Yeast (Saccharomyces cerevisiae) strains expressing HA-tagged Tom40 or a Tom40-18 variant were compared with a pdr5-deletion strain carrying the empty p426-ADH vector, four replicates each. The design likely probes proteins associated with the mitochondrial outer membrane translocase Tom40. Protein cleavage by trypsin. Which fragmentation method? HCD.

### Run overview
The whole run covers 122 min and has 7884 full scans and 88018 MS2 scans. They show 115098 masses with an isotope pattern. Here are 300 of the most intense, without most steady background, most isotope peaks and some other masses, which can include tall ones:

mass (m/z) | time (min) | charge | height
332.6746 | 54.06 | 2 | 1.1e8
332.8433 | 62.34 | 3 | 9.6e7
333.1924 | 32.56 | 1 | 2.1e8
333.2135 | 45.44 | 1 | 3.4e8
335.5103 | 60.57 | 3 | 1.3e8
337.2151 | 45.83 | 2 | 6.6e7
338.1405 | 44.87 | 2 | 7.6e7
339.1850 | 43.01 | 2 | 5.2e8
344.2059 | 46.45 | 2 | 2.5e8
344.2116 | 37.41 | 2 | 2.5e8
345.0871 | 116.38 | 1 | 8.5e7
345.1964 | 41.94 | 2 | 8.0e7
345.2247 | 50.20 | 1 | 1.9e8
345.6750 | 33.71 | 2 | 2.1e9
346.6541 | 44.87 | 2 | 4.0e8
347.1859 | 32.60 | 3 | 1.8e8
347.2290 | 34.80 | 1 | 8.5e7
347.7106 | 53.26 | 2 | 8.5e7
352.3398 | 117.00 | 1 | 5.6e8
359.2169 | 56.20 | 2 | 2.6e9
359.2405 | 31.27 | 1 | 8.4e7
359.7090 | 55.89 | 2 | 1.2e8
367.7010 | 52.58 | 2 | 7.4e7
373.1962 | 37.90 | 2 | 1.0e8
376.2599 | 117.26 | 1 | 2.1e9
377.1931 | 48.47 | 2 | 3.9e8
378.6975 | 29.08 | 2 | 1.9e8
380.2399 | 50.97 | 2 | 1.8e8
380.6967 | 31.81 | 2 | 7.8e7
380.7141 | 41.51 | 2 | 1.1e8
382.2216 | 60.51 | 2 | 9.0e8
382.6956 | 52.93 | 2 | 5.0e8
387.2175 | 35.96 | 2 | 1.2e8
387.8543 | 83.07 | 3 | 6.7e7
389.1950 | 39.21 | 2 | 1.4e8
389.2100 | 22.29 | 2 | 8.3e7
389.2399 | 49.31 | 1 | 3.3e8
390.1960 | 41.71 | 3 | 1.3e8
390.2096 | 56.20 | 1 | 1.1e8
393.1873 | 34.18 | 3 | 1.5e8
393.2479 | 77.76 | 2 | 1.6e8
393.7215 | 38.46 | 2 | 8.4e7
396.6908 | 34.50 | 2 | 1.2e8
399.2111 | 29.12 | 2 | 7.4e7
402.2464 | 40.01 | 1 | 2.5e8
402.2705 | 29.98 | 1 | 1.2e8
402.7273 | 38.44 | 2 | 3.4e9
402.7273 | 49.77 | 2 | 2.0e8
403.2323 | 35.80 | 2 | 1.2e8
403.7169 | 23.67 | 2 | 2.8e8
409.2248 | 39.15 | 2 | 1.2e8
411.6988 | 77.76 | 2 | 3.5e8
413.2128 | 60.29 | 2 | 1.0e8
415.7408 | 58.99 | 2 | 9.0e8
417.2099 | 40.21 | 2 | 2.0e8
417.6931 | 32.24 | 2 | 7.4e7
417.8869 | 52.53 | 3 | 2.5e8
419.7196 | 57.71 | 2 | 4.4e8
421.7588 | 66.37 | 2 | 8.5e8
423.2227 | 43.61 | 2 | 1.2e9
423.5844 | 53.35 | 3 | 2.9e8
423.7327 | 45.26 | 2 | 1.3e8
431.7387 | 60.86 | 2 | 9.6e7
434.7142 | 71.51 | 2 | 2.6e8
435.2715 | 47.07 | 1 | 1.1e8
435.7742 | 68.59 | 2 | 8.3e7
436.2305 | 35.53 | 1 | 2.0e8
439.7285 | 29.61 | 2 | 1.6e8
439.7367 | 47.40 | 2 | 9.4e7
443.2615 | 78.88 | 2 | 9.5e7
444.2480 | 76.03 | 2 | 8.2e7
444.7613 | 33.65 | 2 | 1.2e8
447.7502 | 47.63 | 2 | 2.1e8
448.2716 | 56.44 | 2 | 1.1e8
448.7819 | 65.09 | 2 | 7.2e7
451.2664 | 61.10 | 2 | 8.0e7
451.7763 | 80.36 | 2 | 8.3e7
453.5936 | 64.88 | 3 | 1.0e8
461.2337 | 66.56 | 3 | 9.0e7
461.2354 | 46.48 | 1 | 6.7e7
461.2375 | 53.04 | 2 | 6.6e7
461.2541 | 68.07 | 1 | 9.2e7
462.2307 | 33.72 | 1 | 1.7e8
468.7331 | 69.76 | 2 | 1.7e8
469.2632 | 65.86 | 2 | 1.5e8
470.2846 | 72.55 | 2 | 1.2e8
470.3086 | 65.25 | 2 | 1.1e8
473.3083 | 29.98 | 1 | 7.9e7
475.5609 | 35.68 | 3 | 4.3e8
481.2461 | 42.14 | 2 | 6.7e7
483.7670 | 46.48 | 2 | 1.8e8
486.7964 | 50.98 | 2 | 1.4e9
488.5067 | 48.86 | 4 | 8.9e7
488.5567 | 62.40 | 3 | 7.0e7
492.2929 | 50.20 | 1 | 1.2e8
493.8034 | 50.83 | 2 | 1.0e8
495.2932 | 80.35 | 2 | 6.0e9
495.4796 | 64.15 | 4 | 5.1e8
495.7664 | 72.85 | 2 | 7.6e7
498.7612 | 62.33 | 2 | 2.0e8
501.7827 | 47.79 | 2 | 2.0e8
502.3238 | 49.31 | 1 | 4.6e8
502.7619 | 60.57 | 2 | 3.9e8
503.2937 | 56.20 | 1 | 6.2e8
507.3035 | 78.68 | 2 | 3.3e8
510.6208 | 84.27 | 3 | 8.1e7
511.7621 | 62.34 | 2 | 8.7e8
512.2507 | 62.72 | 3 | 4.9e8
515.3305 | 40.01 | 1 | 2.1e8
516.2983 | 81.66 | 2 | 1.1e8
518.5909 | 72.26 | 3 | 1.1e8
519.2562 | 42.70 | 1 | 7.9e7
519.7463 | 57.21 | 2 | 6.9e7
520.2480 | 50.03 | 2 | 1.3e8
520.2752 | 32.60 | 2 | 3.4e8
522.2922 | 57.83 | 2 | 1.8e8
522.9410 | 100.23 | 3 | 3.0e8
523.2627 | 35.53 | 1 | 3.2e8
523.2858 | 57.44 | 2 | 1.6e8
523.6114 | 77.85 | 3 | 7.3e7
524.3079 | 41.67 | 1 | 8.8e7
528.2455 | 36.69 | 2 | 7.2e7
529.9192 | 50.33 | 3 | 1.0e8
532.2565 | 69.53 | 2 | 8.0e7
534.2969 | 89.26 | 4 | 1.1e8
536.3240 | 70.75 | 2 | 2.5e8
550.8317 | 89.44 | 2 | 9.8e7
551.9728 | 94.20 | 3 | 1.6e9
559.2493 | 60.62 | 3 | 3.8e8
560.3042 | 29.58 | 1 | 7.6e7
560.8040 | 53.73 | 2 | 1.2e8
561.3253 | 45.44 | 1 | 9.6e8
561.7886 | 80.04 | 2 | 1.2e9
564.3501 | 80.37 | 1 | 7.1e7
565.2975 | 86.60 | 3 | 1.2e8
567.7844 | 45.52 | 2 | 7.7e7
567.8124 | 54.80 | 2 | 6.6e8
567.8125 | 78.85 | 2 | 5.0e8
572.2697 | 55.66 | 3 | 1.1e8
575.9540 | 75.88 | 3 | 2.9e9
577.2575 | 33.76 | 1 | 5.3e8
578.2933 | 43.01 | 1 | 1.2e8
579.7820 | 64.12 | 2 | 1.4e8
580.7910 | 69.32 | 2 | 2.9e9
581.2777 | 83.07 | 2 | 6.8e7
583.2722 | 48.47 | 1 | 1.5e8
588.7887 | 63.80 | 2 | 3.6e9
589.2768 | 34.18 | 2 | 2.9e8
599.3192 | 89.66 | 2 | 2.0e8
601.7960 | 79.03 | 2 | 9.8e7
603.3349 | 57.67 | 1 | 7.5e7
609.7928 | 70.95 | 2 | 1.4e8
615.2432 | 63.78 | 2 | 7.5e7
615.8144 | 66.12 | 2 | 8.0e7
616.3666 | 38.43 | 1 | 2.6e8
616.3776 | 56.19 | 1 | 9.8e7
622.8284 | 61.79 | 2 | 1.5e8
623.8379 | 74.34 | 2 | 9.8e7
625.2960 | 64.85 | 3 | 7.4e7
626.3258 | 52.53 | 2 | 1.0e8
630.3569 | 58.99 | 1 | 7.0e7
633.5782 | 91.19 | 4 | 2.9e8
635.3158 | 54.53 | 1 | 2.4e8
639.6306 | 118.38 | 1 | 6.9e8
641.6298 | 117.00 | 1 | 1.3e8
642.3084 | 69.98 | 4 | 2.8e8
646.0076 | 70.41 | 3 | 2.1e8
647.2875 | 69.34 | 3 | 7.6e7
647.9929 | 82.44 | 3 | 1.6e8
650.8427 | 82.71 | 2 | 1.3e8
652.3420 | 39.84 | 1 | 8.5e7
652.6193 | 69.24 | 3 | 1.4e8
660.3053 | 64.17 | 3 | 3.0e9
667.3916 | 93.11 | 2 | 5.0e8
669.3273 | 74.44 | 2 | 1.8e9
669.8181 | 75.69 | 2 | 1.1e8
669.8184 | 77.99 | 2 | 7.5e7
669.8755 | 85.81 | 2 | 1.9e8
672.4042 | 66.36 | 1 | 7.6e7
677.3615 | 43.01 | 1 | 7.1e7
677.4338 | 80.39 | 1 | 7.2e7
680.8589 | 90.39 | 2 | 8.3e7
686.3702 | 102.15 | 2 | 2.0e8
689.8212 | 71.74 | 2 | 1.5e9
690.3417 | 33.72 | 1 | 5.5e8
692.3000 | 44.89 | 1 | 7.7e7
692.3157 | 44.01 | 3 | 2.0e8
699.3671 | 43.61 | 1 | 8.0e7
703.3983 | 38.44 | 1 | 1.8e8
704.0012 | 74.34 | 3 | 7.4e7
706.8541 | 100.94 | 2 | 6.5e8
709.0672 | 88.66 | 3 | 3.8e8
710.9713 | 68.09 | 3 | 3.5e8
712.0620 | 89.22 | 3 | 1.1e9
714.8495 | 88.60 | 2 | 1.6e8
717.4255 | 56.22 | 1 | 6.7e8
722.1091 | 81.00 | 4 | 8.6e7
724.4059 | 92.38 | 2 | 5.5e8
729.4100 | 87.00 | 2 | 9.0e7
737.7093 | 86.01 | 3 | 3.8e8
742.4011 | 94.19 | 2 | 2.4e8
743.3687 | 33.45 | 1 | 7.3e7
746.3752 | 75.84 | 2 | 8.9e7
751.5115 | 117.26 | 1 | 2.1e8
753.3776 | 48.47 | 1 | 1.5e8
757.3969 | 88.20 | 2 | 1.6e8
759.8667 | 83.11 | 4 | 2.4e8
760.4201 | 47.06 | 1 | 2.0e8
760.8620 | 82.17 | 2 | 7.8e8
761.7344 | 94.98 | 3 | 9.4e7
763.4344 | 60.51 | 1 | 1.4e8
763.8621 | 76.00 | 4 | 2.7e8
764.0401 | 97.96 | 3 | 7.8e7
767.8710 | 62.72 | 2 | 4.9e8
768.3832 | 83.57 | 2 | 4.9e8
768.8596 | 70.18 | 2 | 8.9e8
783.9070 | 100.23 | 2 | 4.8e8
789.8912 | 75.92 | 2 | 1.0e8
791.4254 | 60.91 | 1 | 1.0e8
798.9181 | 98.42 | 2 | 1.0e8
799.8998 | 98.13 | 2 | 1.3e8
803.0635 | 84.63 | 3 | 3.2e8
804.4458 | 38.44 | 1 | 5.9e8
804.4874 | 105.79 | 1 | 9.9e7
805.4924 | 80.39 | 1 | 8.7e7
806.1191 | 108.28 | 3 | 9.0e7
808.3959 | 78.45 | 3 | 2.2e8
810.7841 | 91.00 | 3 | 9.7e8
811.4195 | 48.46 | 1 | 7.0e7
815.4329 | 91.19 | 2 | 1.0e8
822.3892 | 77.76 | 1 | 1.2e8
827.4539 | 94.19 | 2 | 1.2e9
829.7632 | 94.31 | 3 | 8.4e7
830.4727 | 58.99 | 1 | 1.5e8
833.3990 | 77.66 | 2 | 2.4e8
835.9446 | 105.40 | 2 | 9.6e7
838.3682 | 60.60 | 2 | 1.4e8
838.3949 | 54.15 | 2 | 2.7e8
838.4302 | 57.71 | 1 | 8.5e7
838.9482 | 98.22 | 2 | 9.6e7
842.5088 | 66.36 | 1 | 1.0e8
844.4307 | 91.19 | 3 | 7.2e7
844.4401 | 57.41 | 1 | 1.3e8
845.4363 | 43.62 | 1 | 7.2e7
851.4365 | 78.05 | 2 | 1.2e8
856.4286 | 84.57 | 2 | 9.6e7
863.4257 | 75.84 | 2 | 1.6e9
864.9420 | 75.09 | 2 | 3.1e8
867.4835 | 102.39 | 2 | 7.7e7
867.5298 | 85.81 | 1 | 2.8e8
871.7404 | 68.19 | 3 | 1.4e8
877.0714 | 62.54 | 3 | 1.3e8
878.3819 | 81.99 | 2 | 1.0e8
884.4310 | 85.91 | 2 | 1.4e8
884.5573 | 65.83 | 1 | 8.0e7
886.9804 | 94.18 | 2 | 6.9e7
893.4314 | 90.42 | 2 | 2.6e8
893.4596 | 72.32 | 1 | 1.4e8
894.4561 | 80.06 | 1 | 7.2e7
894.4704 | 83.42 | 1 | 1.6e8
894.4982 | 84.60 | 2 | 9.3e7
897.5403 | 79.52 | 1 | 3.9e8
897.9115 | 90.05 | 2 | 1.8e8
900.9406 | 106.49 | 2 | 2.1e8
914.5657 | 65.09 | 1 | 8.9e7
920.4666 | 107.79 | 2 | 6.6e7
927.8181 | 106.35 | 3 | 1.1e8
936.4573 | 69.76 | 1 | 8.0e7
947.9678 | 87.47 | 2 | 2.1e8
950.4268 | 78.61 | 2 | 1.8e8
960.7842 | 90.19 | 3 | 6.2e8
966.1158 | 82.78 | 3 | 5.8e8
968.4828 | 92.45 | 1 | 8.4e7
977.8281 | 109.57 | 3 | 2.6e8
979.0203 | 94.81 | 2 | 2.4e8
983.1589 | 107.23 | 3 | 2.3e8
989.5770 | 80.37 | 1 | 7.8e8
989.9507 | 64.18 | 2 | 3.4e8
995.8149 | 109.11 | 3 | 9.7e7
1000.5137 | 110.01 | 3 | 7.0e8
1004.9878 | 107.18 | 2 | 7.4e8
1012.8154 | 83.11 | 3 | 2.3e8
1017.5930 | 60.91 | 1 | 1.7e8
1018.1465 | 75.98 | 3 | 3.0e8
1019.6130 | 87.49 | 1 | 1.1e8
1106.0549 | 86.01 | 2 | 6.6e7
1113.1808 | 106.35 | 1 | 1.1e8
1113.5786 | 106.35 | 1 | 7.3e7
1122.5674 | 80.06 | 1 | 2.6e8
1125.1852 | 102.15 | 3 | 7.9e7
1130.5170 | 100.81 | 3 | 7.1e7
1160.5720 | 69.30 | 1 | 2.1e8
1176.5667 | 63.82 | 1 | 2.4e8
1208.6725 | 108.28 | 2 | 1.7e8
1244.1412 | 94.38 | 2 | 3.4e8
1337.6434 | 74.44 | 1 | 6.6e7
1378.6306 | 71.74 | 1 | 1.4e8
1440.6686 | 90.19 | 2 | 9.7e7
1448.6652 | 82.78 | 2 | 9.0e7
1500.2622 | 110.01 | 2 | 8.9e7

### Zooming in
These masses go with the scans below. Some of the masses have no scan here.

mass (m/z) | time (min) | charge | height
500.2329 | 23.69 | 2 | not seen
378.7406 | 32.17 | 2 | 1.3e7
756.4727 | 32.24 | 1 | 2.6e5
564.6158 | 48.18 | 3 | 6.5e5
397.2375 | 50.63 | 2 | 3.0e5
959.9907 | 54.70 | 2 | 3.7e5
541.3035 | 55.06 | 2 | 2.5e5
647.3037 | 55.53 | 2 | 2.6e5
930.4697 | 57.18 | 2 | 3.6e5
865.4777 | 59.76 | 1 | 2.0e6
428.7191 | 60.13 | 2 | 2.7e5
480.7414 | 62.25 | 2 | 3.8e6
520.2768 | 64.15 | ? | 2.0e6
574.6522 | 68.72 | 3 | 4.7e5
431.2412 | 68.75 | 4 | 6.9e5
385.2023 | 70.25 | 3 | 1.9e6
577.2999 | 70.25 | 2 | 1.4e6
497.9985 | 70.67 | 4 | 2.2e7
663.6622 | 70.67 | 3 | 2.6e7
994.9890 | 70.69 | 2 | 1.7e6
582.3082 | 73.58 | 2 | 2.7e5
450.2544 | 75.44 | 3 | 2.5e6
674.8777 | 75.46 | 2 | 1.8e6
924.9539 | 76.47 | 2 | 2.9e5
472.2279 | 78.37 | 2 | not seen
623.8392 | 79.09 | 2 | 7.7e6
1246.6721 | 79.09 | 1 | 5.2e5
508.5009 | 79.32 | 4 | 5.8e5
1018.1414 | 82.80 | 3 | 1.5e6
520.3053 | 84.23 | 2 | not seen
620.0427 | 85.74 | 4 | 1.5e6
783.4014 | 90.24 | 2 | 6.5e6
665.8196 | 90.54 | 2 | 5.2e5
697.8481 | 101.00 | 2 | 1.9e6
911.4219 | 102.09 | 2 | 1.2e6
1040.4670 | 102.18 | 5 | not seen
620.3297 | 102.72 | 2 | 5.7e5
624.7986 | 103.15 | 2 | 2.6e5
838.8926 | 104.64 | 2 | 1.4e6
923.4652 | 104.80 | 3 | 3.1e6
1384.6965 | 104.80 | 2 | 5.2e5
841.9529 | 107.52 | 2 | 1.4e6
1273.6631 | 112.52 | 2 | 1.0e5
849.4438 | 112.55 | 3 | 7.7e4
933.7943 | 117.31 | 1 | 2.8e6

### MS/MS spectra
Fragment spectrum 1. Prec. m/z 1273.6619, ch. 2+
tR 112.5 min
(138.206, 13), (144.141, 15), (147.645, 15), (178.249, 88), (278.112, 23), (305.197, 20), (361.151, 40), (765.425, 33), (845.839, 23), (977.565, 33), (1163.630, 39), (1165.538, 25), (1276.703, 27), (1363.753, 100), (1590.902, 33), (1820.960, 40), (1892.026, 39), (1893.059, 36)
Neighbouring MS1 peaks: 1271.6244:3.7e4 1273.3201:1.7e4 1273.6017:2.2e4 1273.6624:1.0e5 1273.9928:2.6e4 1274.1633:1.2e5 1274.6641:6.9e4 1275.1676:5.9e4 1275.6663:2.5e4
Possible peptides: {"NYTYLATENISLADLVAASIFTR": 0.90}
Assignments: 765.425 y7, 977.565 y9, 1163.630 y11, 1276.703 y12, 1363.753 y13, 1590.902 y15, 1820.960 y17, 1892.026 y18, 278.112 b2, 361.151 b3-H2O, 1165.538 b10-H2O

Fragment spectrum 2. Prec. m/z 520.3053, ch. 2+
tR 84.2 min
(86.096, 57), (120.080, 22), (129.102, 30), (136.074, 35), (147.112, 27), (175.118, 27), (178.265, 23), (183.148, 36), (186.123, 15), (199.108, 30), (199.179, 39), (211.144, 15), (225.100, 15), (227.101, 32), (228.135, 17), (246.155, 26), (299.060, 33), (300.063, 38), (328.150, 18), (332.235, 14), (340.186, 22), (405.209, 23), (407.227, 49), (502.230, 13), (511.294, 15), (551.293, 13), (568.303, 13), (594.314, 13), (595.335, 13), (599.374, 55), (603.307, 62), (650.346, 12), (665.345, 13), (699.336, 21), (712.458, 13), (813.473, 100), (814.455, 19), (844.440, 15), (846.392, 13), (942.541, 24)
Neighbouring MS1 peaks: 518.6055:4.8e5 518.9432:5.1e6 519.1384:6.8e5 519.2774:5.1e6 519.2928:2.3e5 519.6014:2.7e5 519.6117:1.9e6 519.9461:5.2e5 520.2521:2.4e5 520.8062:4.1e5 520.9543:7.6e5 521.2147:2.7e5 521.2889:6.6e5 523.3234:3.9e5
Possible peptides: {"PETIPEILK": 0.98}
Assignments: 147.112 y1, 599.374 y5, 712.458 y6, 942.541 y8, 227.101 b2, 328.150 b3, 129.102 y1-H2O, 199.108 a2, 511.294 parent-H2O++, 340.186 internal-IPE, 86.096 imm(L/I)

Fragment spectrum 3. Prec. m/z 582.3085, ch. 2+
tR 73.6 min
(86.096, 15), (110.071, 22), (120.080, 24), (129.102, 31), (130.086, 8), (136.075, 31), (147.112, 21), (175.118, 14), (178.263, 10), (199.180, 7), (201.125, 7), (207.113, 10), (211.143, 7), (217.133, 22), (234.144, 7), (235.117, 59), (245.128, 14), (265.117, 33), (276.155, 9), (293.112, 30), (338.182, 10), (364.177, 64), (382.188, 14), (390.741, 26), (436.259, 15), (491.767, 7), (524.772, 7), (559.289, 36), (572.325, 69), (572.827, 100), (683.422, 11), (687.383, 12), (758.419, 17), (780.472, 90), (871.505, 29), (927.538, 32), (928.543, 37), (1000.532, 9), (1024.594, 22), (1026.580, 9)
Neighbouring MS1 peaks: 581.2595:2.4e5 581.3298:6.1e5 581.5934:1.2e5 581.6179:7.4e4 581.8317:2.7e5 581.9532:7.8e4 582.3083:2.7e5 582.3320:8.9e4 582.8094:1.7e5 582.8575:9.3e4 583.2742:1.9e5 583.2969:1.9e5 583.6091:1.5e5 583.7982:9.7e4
Possible peptides: {"YELAKPWEK": 0.99}
Assignments: 147.112 y1, 276.155 y2, 559.289 y4, 687.383 y5, 758.419 y6, 871.505 y7, 436.259 y7++, 1000.532 y8, 293.112 b2, 129.102 y1-H2O, 130.086 y1-NH3, 491.767 y8-H2O++, 265.117 a2, 86.096 imm(L/I), 136.075 imm(Y)

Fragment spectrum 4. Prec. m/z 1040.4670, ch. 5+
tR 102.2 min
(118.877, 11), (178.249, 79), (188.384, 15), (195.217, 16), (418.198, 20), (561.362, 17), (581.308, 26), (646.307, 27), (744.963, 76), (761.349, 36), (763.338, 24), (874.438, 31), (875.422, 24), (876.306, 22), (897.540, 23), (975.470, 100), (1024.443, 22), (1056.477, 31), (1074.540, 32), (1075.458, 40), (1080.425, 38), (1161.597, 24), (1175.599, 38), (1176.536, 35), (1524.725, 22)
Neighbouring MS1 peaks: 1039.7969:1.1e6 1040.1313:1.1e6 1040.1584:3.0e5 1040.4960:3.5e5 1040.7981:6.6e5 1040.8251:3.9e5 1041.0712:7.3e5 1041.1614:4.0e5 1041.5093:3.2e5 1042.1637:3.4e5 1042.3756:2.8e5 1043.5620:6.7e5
Possible peptides: none found

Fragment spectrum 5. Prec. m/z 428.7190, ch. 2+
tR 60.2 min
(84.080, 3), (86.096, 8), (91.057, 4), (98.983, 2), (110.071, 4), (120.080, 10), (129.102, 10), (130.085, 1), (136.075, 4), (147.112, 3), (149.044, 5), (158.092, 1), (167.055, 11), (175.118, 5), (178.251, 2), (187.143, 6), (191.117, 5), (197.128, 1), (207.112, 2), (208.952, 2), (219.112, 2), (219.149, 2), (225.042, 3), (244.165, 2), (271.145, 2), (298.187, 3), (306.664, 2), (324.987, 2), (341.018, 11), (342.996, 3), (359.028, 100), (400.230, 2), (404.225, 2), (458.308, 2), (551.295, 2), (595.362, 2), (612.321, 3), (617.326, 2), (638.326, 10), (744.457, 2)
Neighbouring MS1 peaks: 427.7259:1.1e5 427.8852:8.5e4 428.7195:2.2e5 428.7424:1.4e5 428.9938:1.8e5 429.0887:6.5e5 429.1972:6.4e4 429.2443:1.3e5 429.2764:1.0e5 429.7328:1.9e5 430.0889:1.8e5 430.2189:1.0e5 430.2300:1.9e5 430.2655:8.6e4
Possible peptides: {"AFSGGVYR": 0.50}
Assignments: 175.118 y1, 551.295 y5, 638.326 y6, 219.112 b2, 158.092 y1-NH3, 191.117 a2, 120.080 imm(F), 136.075 imm(Y)

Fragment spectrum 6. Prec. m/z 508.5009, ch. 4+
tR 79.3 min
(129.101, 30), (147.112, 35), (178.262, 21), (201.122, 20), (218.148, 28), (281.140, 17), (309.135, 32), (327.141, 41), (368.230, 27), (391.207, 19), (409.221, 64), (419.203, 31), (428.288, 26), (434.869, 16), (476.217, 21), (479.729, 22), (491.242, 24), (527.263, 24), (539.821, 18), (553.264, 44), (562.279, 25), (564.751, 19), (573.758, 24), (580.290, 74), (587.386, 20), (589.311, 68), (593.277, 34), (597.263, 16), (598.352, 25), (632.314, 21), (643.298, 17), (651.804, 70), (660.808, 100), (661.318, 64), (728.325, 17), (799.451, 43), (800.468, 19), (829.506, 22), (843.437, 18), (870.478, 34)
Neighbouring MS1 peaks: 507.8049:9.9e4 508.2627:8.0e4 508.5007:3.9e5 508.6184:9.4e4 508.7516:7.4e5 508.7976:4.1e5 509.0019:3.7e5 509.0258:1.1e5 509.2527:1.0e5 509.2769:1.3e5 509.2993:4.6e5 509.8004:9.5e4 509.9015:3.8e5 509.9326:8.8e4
Possible peptides: {"[Acetyl]-FHVTALGGTFDHIHDGHK": 0.40}
Assignments: 147.112 y1, 593.277 y5, 843.437 y7, 479.729 y8++, 553.264 y9++, 660.808 y12++, 327.141 b2, 527.263 b4, 129.101 y1-H2O, 651.804 y12-H2O++, 309.135 b2-H2O, 580.290 b5-H2O, 409.221 internal-HVTA

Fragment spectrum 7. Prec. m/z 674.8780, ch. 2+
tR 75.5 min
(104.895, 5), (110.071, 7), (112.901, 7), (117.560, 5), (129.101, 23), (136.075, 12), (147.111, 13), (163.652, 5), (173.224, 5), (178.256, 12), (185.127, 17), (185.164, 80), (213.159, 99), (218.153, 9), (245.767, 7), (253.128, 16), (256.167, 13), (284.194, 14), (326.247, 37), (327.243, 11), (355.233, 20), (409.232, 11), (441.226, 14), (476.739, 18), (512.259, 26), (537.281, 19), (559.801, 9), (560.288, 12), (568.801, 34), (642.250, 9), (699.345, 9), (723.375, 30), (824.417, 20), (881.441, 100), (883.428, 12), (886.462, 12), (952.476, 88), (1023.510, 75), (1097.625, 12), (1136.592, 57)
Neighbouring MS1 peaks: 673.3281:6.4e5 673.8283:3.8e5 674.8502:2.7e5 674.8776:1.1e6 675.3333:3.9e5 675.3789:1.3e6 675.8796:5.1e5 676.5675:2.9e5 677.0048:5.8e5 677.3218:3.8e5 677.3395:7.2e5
Possible peptides: {"LVLAAGTWQRPH": 0.99}
Assignments: 253.128 y2, 409.232 y3, 537.281 y4, 723.375 y5, 824.417 y6, 881.441 y7, 441.226 y7++, 952.476 y8, 476.739 y8++, 1023.510 y9, 512.259 y9++, 1136.592 y10, 568.801 y10++, 213.159 b2, 326.247 b3, 559.801 y10-H2O++, 560.288 y10-NH3++, 185.164 a2, 185.127 internal-LA, 256.167 internal-LAA, 355.233 internal-VLAA, 110.071 imm(H)

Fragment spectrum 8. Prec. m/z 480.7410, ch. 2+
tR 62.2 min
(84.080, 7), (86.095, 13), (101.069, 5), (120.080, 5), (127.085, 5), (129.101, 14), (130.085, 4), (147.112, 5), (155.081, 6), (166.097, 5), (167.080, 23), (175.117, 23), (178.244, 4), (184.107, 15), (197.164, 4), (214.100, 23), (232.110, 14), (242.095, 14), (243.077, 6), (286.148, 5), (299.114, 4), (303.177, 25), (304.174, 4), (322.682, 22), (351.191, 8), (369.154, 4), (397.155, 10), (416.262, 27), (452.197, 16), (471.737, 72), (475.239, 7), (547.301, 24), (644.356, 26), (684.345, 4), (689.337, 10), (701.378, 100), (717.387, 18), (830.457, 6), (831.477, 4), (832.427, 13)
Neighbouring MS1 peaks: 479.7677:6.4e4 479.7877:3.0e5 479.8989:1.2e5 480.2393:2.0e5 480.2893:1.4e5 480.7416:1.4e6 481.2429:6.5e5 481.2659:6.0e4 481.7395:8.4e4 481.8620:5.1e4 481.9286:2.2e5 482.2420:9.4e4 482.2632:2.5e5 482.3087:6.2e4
Possible peptides: {"QMGPMIQR": 0.99}
Assignments: 175.117 y1, 303.177 y2, 416.262 y3, 547.301 y4, 644.356 y5, 322.682 y5++, 701.378 y6, 351.191 y6++, 286.148 y2-NH3, 684.345 y6-NH3, 242.095 b2-H2O, 243.077 b2-NH3, 299.114 b3-H2O, 397.155 b4-NH3, 101.069 a1, 232.110 a2, 471.737 parent-H2O++, 127.085 internal-GP-CO, 155.081 internal-GP, 86.095 imm(L/I)

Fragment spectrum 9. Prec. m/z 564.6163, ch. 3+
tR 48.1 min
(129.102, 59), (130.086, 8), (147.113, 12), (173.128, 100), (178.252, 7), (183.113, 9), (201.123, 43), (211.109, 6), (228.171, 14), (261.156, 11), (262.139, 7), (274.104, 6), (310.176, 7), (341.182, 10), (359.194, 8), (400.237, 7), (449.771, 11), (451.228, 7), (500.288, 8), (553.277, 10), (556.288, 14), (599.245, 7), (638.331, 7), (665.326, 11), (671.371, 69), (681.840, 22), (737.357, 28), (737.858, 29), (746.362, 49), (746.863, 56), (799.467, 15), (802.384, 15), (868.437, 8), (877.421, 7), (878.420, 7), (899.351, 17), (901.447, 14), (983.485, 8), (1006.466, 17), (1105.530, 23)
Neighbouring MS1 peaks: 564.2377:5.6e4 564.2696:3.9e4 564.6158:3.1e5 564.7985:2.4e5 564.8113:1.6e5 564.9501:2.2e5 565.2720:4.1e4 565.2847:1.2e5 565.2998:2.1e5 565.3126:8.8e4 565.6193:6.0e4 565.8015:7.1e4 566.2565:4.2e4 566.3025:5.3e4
Possible peptides: {"TVESGIVEDDKKEDK": 0.99}
Assignments: 147.113 y1, 262.139 y2, 877.421 y7, 1006.466 y8, 1105.530 y9, 553.277 y9++, 638.331 y11++, 681.840 y12++, 746.362 y13++, 201.123 b2, 129.102 y1-H2O, 130.086 y1-NH3, 737.357 y13-H2O++, 183.113 b2-H2O, 173.128 a2, 274.104 internal-ESG, 737.858 y13-H2O++ 13C, 746.863 y13++ 13C

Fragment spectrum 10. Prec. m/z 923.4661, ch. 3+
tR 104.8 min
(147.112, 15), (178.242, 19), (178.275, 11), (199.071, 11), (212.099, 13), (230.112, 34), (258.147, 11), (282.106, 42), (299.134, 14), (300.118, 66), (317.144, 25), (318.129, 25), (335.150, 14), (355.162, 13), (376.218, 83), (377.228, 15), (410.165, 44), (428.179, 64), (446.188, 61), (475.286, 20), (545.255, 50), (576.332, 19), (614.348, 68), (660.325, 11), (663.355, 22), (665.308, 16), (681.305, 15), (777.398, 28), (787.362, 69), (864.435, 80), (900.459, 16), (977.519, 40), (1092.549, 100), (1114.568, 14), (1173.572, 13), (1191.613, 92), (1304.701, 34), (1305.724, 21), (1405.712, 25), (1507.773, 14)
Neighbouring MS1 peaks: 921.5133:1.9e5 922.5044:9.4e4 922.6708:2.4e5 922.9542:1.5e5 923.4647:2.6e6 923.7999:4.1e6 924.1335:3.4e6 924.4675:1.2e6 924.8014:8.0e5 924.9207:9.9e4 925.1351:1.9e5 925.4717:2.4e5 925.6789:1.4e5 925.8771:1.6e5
Possible peptides: {"[Acetyl]-SSTQVGNALSSSTTTLVDLSNSTVTQK": 0.99}
Assignments: 147.112 y1, 376.218 y3, 475.286 y4, 576.332 y5, 663.355 y6, 777.398 y7, 864.435 y8, 977.519 y9, 1092.549 y10, 1191.613 y11, 1304.701 y12, 318.129 b3, 446.188 b4, 545.255 b5, 787.362 b8, 258.147 y2-NH3, 199.071 b2-H2O, 300.118 b3-H2O, 428.179 b4-H2O, 230.112 internal-TQ, 299.134 internal-STQ-H2O, 317.144 internal-STQ

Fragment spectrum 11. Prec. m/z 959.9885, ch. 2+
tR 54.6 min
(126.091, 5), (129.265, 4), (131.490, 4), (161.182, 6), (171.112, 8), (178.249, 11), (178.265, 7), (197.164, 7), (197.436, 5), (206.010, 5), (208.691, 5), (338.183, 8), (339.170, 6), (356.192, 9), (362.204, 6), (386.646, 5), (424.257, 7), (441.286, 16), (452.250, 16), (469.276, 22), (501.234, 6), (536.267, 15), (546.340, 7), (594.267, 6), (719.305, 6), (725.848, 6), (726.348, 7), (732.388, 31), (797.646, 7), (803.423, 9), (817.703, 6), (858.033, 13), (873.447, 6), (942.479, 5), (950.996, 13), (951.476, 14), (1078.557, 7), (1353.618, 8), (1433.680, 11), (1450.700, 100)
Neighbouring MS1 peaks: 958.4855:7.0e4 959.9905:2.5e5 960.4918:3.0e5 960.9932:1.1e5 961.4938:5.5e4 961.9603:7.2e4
Possible peptides: {"[Acetyl]-KNALPSSTSTSAPVSSTNK": 0.40}
Assignments: 362.204 y3, 536.267 y5, 732.388 y7, 803.423 y8, 1450.700 y15, 725.848 y15++, 171.112 b1, 356.192 b3, 469.276 b4, 1433.680 y15-NH3, 338.183 b3-H2O, 339.170 b3-NH3, 452.250 b4-NH3, 951.476 parent-NH3++, 726.348 y15++ 13C

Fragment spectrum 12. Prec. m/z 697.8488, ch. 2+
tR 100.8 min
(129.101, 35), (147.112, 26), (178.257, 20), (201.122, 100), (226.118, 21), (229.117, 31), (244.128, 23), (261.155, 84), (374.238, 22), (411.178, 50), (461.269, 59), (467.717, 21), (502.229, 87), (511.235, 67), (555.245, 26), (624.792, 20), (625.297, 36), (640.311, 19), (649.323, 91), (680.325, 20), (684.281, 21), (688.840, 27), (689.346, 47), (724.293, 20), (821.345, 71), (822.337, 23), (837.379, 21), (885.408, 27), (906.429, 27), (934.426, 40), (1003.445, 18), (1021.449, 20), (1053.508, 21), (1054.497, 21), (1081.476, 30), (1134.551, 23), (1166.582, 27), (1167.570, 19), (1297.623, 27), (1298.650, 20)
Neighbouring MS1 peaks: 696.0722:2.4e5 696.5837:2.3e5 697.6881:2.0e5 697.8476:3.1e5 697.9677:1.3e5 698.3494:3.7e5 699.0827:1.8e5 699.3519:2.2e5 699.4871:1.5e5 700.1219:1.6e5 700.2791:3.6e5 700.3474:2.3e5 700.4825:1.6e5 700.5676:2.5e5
Possible peptides: {"PPGTSDEHISINK": 0.99}
Assignments: 147.112 y1, 261.155 y2, 374.238 y3, 461.269 y4, 1297.623 y12, 649.323 y12++, 555.245 b6, 684.281 b7, 821.345 b8, 411.178 b8++, 934.426 b9, 467.717 b9++, 1021.449 b10, 511.235 b10++, 1134.551 b11, 624.792 b12++, 129.101 y1-H2O, 244.128 y2-NH3, 640.311 y12-H2O++, 1003.445 b10-H2O, 502.229 b10-H2O++, 906.429 a9, 688.840 parent-H2O++, 689.346 parent-NH3++, 201.122 internal-IS

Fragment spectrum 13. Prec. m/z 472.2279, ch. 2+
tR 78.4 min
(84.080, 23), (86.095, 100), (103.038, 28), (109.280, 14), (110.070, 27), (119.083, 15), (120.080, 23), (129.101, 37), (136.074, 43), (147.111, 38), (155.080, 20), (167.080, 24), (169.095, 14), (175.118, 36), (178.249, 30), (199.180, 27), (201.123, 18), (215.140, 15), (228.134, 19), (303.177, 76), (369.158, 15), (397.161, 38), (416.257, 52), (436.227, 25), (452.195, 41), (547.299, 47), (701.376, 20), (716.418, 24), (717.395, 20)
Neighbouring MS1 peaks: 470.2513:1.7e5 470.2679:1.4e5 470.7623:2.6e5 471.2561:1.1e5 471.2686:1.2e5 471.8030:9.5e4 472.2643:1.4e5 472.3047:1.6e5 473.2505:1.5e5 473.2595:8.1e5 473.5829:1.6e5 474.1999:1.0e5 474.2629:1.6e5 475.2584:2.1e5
Relative to scan 8, this peptide measures about 17.03 Da lighter. Recurring here: that scan's y1, y2, y3, y4 and y6.
Possible peptides: {"[Gln->pyro-Glu]-QMGPMIQR": 0.99}
Assignments: 175.118 y1, 303.177 y2, 416.257 y3, 547.299 y4, 701.376 y6, 397.161 b4, 369.158 a4, 155.080 internal-GP, 86.095 imm(L/I)

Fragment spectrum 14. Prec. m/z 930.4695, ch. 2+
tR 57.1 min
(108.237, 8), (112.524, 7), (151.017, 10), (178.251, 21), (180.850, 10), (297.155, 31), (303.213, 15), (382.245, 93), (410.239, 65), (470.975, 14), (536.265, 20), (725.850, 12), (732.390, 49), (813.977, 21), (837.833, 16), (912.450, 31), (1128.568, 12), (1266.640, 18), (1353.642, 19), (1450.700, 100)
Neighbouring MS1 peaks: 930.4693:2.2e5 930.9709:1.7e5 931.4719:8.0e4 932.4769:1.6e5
Possible peptides: {"KN[Ammonia-loss]ALPSSTSTSAPVSSTNK": 0.40}
Assignments: 536.265 y5, 732.390 y7, 1266.640 y13, 1353.642 y14, 1450.700 y15, 725.850 y15++, 297.155 b3, 410.239 b4, 1128.568 b12, 382.245 a4

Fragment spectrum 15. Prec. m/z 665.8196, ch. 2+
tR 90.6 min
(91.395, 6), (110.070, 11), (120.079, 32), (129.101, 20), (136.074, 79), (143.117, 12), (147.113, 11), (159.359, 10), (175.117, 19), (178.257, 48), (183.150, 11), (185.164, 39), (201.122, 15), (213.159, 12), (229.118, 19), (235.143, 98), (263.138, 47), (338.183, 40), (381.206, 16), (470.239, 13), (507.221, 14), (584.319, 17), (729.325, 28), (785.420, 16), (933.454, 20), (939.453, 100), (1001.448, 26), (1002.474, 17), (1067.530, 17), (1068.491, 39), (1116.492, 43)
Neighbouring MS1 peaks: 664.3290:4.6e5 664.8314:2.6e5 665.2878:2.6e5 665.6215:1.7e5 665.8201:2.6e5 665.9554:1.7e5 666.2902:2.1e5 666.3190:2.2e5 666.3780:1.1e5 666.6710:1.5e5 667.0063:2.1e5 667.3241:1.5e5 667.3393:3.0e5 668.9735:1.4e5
Possible peptides: {"YVEPLFEDYR": 0.99}
Assignments: 175.117 y1, 338.183 y2, 729.325 y5, 939.453 y7, 470.239 y7++, 1068.491 y8, 263.138 b2, 584.319 b5-H2O, 235.143 a2, 201.122 internal-VE-CO, 229.118 internal-VE, 120.079 imm(F), 136.074 imm(Y)

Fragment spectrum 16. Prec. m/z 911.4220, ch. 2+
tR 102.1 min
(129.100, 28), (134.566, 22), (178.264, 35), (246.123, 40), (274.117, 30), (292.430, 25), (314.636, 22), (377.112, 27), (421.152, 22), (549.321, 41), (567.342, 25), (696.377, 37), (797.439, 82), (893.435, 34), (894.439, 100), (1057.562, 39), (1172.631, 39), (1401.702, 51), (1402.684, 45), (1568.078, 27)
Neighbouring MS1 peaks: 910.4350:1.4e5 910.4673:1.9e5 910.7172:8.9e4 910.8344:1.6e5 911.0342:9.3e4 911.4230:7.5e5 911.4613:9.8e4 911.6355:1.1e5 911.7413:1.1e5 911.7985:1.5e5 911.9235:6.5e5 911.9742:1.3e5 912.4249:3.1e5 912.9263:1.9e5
Possible peptides: {"SWM[Oxidation]NDDFITFSTTIK": 0.90}
Assignments: 549.321 y5, 797.439 y7, 1401.702 y12, 274.117 b2, 421.152 b3, 129.100 y1-H2O, 246.123 a2, 377.112 internal-M[Oxidation]ND

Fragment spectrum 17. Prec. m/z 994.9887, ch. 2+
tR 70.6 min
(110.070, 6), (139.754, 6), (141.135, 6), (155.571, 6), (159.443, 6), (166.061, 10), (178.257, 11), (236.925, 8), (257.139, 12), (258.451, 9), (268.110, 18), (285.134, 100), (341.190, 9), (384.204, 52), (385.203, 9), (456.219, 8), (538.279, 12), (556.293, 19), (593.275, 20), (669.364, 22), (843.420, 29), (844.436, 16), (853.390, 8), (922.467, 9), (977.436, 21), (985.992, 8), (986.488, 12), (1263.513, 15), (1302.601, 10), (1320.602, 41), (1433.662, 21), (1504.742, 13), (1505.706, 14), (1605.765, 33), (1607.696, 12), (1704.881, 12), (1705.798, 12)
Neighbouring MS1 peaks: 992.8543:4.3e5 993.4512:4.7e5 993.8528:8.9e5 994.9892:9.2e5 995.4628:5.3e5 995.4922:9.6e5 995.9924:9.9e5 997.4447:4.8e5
Possible peptides: {"FHVTALGGTFDHIHDGHK": 0.99}
Assignments: 341.190 y3, 456.219 y4, 593.275 y5, 843.420 y7, 1320.602 y12, 1504.742 y14, 1605.765 y15, 285.134 b2, 384.204 b3, 556.293 b5, 669.364 b6, 1705.798 b16, 1302.601 y12-H2O, 538.279 b5-H2O, 257.139 a2, 985.992 parent-H2O++, 986.488 parent-NH3++, 110.070 imm(H)

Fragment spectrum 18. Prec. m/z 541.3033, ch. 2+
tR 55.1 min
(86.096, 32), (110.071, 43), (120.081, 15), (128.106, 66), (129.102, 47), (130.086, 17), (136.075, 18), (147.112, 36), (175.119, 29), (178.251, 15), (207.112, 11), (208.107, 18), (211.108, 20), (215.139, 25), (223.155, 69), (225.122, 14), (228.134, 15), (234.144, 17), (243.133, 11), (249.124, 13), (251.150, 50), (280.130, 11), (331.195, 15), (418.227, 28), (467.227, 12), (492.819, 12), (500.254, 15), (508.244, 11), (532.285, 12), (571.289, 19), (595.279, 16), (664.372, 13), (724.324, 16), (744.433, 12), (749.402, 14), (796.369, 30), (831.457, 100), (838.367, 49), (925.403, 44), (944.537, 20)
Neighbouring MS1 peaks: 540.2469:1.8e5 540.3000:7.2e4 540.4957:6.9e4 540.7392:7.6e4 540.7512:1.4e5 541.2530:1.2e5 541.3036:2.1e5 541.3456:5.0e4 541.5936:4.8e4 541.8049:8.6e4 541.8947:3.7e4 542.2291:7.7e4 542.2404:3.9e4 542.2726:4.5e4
Possible peptides: {"HISIVNPSSK": 0.99}
Assignments: 147.112 y1, 234.144 y2, 418.227 y4, 744.433 y7, 831.457 y8, 944.537 y9, 251.150 b2, 664.372 b6, 129.102 y1-H2O, 130.086 y1-NH3, 223.155 a2, 86.096 imm(L/I), 110.071 imm(H)

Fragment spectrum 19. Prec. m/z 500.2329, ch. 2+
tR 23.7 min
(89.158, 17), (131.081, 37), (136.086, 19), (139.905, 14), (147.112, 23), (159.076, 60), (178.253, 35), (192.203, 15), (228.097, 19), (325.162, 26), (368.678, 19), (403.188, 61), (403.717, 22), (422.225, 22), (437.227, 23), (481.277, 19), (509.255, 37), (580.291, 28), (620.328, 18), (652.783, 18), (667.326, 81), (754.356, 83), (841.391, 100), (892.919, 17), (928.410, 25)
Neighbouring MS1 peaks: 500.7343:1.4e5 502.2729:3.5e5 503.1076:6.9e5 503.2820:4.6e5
Possible peptides: {"ASSSSASSSTK": 0.99}
Assignments: 147.112 y1, 422.225 y4, 509.255 y5, 580.291 y6, 667.326 y7, 754.356 y8, 841.391 y9, 928.410 y10, 159.076 b2, 325.162 y7-H2O++, 368.678 y8-H2O++, 228.097 b3-H2O, 131.081 a2

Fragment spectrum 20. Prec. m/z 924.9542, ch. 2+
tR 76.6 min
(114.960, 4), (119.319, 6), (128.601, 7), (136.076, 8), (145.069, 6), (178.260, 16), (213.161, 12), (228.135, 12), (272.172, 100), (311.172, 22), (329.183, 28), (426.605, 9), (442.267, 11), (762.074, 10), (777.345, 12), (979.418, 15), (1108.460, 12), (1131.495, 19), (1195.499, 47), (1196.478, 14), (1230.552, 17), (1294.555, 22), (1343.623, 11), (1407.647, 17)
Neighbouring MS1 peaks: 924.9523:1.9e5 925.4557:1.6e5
Possible peptides: {"LNTILVSESDTAAM[Oxidation]DPR": 0.99}
Assignments: 272.172 y2, 979.418 y9, 1108.460 y10, 1195.499 y11, 1294.555 y12, 1407.647 y13, 228.135 b2, 329.183 b3, 442.267 b4, 1131.495 y11-CH4SO, 311.172 b3-H2O, 213.161 internal-LV

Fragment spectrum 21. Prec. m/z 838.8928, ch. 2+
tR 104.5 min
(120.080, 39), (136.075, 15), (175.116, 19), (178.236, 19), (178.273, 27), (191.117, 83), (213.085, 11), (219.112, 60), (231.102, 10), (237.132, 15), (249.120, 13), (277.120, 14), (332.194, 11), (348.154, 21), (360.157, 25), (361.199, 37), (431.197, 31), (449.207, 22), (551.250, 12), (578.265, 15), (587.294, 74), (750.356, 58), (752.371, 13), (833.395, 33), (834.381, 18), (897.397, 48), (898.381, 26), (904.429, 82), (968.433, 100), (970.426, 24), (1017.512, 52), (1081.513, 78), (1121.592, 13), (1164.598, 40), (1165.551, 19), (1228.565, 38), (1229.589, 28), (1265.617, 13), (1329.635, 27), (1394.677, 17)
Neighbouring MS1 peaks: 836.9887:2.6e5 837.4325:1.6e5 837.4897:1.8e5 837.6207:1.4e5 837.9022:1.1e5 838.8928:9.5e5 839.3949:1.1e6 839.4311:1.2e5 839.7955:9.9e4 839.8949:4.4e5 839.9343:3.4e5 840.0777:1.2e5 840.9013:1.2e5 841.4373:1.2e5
Possible peptides: {"AFETFLAM[Oxidation]YPEWR": 0.99}
Assignments: 175.116 y1, 361.199 y2, 587.294 y4, 750.356 y5, 897.397 y6, 968.433 y7, 1081.513 y8, 1228.565 y9, 1329.635 y10, 219.112 b2, 348.154 b3, 449.207 b4, 833.395 y6-CH4SO, 904.429 y7-CH4SO, 1017.512 y8-CH4SO, 1394.677 y11-CH4SO, 431.197 b4-H2O, 578.265 b5-H2O, 191.117 a2, 277.120 internal-FE, 332.194 internal-FLA, 120.080 imm(F), 136.075 imm(Y)

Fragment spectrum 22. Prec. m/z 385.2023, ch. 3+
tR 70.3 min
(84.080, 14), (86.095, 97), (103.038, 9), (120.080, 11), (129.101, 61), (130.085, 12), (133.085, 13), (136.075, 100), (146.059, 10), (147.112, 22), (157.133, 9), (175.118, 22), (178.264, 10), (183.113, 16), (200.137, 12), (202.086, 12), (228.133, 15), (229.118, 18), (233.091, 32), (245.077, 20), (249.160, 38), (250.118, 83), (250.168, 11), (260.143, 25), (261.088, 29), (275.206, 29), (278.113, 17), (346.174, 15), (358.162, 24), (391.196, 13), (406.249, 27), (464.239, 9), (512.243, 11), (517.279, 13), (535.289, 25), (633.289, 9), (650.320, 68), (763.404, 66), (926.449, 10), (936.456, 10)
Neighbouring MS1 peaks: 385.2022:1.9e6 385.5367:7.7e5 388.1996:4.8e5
Possible peptides: {"INYLDEMKK": 0.99}
Assignments: 147.112 y1, 275.206 y2, 406.249 y3, 535.289 y4, 650.320 y5, 763.404 y6, 228.133 b2, 391.196 b3, 129.101 y1-H2O, 130.085 y1-NH3, 517.279 y4-H2O, 633.289 y5-NH3, 512.243 y8-NH3++, 200.137 a2, 229.118 internal-LD, 245.077 internal-DE, 250.118 internal-NY-CO, 260.143 internal-MK, 261.088 internal-EM, 278.113 internal-NY, 358.162 internal-LDE, 84.080 imm(K-NH3), 86.095 imm(L/I), 136.075 imm(Y)

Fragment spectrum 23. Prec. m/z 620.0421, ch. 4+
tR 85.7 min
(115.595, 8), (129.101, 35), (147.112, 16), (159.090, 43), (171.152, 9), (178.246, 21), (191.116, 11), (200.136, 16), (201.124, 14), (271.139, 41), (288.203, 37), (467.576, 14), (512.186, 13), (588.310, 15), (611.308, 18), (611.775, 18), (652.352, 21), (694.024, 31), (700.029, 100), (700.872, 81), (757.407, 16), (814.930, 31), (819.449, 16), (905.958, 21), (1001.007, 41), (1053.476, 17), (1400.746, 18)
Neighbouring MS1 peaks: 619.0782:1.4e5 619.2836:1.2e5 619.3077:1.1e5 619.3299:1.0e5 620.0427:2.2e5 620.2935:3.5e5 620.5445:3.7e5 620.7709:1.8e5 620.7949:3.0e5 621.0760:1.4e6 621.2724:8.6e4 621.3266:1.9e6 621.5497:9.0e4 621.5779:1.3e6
Possible peptides: unassigned

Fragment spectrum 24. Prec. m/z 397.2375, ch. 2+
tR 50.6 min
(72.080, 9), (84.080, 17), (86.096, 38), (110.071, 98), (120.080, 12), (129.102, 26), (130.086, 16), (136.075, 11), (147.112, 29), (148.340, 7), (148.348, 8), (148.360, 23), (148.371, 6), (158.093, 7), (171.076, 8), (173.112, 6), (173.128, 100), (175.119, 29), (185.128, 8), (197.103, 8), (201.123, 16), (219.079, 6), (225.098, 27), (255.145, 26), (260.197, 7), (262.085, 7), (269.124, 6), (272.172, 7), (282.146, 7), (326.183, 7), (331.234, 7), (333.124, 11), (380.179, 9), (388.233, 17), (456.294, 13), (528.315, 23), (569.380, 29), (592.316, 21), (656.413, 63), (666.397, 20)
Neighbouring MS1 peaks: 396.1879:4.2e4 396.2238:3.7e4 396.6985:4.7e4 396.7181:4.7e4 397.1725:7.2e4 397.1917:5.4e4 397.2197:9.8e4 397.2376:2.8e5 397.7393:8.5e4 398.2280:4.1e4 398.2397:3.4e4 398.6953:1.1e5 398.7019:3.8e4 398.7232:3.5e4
Possible peptides: {"HSILAPR": 0.99}
Assignments: 175.119 y1, 272.172 y2, 456.294 y4, 569.380 y5, 656.413 y6, 225.098 b2, 158.093 y1-NH3, 255.145 y2-NH3, 326.183 y3-NH3, 197.103 a2, 388.233 parent-H2O++, 173.128 internal-SI-CO, 185.128 internal-LA, 201.123 internal-SI, 86.096 imm(L/I), 110.071 imm(H)

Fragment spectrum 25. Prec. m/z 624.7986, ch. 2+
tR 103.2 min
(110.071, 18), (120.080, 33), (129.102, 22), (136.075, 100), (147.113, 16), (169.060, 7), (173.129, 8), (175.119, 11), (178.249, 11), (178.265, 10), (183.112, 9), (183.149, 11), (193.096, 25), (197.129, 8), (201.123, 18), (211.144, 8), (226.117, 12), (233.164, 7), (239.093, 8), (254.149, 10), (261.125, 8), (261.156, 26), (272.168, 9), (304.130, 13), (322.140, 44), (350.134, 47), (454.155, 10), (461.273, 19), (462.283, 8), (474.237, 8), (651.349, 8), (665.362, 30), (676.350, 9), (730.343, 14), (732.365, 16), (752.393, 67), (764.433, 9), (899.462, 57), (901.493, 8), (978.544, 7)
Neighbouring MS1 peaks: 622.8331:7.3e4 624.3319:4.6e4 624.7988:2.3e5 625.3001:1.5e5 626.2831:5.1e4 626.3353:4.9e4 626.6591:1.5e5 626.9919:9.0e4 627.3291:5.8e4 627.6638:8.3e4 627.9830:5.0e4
Possible peptides: {"[Acetyl]-SGYFSGFSLNK": 0.99}
Assignments: 147.113 y1, 261.156 y2, 461.273 y4, 665.362 y6, 752.393 y7, 899.462 y8, 350.134 b3, 129.102 y1-H2O, 169.060 b2-H2O, 322.140 a3, 173.129 internal-SL-CO, 183.112 internal-SL-H2O, 201.123 internal-SL, 120.080 imm(F), 136.075 imm(Y)

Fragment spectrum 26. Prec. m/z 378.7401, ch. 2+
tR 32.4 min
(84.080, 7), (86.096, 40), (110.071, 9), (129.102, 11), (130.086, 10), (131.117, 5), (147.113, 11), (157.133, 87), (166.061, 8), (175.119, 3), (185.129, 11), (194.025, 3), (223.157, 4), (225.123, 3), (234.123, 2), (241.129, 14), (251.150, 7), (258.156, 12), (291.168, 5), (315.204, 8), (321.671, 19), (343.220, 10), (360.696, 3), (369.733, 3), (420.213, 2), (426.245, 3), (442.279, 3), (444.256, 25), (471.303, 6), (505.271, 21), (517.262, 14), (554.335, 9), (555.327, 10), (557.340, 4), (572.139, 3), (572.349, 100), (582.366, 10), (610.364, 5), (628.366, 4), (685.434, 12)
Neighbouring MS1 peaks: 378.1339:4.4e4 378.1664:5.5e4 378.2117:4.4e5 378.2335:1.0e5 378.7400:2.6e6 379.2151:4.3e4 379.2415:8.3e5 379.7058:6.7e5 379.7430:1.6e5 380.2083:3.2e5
Possible peptides: {"AITRPAK": 0.99}
Assignments: 147.113 y1, 315.204 y3, 471.303 y4, 572.349 y5, 685.434 y6, 343.220 y6++, 185.129 b2, 442.279 b4, 610.364 b6, 129.102 y1-H2O, 130.086 y1-NH3, 554.335 y5-H2O, 555.327 y5-NH3, 157.133 a2, 369.733 parent-H2O++, 258.156 internal-TR, 426.245 internal-TRPA, 84.080 imm(K-NH3), 86.096 imm(L/I)

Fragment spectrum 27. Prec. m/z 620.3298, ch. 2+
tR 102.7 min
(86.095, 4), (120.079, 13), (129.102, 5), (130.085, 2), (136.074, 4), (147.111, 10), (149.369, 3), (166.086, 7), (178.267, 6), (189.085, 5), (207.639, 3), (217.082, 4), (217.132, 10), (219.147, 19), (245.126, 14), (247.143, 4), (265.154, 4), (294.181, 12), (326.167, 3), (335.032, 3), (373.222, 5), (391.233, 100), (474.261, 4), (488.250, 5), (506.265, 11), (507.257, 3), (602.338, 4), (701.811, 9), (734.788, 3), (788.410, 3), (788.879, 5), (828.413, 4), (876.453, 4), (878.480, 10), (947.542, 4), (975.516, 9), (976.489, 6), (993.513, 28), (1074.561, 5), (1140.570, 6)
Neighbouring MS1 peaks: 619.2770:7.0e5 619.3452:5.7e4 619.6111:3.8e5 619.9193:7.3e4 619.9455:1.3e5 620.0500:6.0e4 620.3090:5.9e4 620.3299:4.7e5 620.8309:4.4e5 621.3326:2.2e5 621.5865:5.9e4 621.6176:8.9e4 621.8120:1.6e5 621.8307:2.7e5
Possible peptides: {"VFDNFRPVVF": 0.99}
Assignments: 166.086 y1, 265.154 y2, 878.480 y7, 993.513 y8, 1140.570 y9, 247.143 b2, 876.453 b7, 975.516 b8, 488.250 b8++, 1074.561 b9, 976.489 y8-NH3, 219.147 a2, 120.079 imm(F)

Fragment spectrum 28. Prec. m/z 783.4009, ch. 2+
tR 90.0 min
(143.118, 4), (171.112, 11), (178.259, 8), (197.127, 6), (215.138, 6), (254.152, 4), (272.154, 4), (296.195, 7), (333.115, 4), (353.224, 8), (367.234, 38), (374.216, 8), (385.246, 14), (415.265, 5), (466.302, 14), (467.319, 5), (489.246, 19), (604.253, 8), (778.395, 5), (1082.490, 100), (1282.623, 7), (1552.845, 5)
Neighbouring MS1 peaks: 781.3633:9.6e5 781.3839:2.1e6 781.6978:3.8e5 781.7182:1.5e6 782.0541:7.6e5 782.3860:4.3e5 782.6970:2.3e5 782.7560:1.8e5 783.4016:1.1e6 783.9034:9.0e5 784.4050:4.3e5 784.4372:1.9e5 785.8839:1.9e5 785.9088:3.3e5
Possible peptides: unidentified

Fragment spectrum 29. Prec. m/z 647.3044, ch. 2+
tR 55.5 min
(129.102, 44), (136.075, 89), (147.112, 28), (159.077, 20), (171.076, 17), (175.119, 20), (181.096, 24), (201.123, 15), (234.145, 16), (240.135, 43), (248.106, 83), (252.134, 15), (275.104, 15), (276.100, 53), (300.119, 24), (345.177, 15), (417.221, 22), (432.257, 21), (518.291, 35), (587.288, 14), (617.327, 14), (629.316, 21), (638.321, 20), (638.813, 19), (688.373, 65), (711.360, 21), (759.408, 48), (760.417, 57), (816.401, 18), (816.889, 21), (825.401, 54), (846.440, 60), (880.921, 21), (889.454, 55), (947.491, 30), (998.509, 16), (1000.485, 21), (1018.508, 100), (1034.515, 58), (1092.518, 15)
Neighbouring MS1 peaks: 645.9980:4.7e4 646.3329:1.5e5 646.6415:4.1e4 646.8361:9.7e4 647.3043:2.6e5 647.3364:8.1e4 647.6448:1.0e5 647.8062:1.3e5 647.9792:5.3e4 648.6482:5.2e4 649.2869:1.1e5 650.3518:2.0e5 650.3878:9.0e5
Possible peptides: {"TC[+71.0371]EELESQGVK": 0.90}
Assignments: 147.112 y1, 518.291 y5, 760.417 y7, 889.454 y8, 1018.508 y9, 276.100 b2, 129.102 y1-H2O, 1000.485 y9-H2O, 248.106 a2

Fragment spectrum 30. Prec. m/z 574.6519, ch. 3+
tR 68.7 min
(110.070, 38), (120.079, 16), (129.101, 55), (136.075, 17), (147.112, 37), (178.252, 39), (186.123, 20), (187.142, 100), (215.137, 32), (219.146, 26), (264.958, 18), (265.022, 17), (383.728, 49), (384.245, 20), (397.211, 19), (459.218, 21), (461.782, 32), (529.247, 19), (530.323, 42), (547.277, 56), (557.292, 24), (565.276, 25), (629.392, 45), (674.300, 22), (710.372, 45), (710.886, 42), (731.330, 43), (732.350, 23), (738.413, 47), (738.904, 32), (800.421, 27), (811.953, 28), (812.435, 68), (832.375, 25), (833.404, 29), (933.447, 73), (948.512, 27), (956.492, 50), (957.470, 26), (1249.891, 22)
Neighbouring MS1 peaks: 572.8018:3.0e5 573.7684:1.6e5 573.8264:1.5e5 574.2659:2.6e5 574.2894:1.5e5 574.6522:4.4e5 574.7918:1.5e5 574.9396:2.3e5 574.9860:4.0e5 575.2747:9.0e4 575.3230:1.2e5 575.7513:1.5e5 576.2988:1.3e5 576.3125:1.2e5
Possible peptides: {"VFNARPDGVHVINVGK": 0.99}
Assignments: 147.112 y1, 530.323 y5, 629.392 y6, 383.728 y7++, 461.782 y9++, 738.413 y14++, 811.953 y15++, 956.492 b9, 547.277 b10++, 710.372 b13++, 129.101 y1-H2O, 186.123 y2-H2O, 219.146 a2, 110.070 imm(H), 120.079 imm(F)

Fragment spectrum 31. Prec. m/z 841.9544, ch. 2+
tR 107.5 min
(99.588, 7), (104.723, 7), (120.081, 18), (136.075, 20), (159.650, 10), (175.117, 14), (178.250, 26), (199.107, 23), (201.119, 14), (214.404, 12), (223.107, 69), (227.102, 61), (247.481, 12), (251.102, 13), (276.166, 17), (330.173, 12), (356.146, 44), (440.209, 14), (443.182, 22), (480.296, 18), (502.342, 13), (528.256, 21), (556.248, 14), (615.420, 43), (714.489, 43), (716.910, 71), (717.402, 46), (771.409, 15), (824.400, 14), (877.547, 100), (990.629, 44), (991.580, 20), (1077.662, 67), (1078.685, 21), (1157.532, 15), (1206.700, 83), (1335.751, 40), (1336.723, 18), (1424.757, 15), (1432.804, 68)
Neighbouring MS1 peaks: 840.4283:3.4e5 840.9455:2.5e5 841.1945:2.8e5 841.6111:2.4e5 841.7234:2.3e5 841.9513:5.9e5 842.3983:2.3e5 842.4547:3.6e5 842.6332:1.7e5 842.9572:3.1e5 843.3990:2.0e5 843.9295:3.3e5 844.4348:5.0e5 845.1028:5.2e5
Possible peptides: {"SYPEESLYVLLITR": 0.99}
Assignments: 175.117 y1, 276.166 y2, 502.342 y4, 615.420 y5, 714.489 y6, 877.547 y7, 990.629 y8, 1077.662 y9, 1206.700 y10, 1335.751 y11, 1432.804 y12, 716.910 y12++, 251.102 b2, 223.107 a2, 199.107 internal-PE-CO, 227.102 internal-PE, 356.146 internal-PEE, 136.075 imm(Y)

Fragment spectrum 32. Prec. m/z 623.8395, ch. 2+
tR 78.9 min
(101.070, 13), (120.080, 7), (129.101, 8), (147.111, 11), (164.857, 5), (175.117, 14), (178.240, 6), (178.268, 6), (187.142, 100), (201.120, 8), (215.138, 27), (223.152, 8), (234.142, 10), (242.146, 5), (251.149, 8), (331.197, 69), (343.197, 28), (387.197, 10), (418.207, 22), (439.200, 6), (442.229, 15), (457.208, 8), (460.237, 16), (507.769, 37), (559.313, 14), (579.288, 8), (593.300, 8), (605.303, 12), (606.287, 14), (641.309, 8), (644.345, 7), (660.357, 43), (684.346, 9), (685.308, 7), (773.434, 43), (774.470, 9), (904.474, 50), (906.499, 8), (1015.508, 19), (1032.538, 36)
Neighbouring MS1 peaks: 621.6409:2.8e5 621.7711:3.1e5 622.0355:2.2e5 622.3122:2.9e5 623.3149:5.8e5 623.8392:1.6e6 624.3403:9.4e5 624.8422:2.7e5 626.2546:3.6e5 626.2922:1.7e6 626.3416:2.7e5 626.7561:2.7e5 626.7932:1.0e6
Possible peptides: {"TLQMLTVEPSK": 0.99}
Assignments: 147.111 y1, 234.142 y2, 331.197 y3, 460.237 y4, 559.313 y5, 660.357 y6, 773.434 y7, 904.474 y8, 1032.538 y9, 215.138 b2, 343.197 b3, 129.101 y1-H2O, 442.229 y4-H2O, 1015.508 y9-NH3, 507.769 y9-H2O++, 457.208 b4-NH3, 187.142 a2, 201.120 internal-TV, 101.070 imm(Q)

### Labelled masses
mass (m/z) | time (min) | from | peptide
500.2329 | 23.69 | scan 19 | ASSSSASSSTK
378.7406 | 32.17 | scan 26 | AITRPAK
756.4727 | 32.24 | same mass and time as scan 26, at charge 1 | AITRPAK
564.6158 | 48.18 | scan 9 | TVESGIVEDDKKEDK
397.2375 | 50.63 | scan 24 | HSILAPR
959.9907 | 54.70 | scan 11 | [Acetyl]-KNALPSSTSTSAPVSSTNK (only a guess)
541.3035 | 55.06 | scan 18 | HISIVNPSSK
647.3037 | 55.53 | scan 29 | TC[+71.0371]EELESQGVK
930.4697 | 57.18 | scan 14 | KN[Ammonia-loss]ALPSSTSTSAPVSSTNK (only a guess)
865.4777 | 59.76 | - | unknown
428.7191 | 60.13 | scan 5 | AFSGGVYR (uncertain)
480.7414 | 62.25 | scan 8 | QMGPMIQR
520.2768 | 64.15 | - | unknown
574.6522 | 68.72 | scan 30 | VFNARPDGVHVINVGK
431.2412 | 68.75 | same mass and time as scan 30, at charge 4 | VFNARPDGVHVINVGK
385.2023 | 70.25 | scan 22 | INYLDEMKK
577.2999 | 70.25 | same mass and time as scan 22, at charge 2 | INYLDEMKK
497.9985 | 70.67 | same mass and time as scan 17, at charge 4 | FHVTALGGTFDHIHDGHK
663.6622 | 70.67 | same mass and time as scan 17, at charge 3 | FHVTALGGTFDHIHDGHK
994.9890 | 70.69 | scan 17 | FHVTALGGTFDHIHDGHK
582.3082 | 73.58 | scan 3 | YELAKPWEK
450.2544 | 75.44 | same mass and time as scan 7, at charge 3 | LVLAAGTWQRPH
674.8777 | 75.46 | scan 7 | LVLAAGTWQRPH
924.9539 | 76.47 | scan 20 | LNTILVSESDTAAM[Oxidation]DPR
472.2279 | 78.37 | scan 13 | [Gln->pyro-Glu]-QMGPMIQR
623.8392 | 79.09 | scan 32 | TLQMLTVEPSK
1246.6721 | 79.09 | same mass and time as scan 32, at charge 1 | TLQMLTVEPSK
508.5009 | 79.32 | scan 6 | [Acetyl]-FHVTALGGTFDHIHDGHK (only a guess)
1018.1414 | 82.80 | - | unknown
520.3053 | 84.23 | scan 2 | PETIPEILK
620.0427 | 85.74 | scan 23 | unknown
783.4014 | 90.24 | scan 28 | unknown
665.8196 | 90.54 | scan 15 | YVEPLFEDYR
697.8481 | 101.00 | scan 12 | PPGTSDEHISINK
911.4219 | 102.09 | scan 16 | SWM[Oxidation]NDDFITFSTTIK
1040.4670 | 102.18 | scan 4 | unknown
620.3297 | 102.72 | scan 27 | VFDNFRPVVF
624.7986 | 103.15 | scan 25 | [Acetyl]-SGYFSGFSLNK
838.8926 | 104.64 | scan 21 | AFETFLAM[Oxidation]YPEWR
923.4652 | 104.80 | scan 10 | [Acetyl]-SSTQVGNALSSSTTTLVDLSNSTVTQK
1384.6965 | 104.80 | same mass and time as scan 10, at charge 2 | [Acetyl]-SSTQVGNALSSSTTTLVDLSNSTVTQK
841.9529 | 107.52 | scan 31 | SYPEESLYVLLITR
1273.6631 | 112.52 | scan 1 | NYTYLATENISLADLVAASIFTR
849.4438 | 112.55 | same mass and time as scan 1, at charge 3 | NYTYLATENISLADLVAASIFTR
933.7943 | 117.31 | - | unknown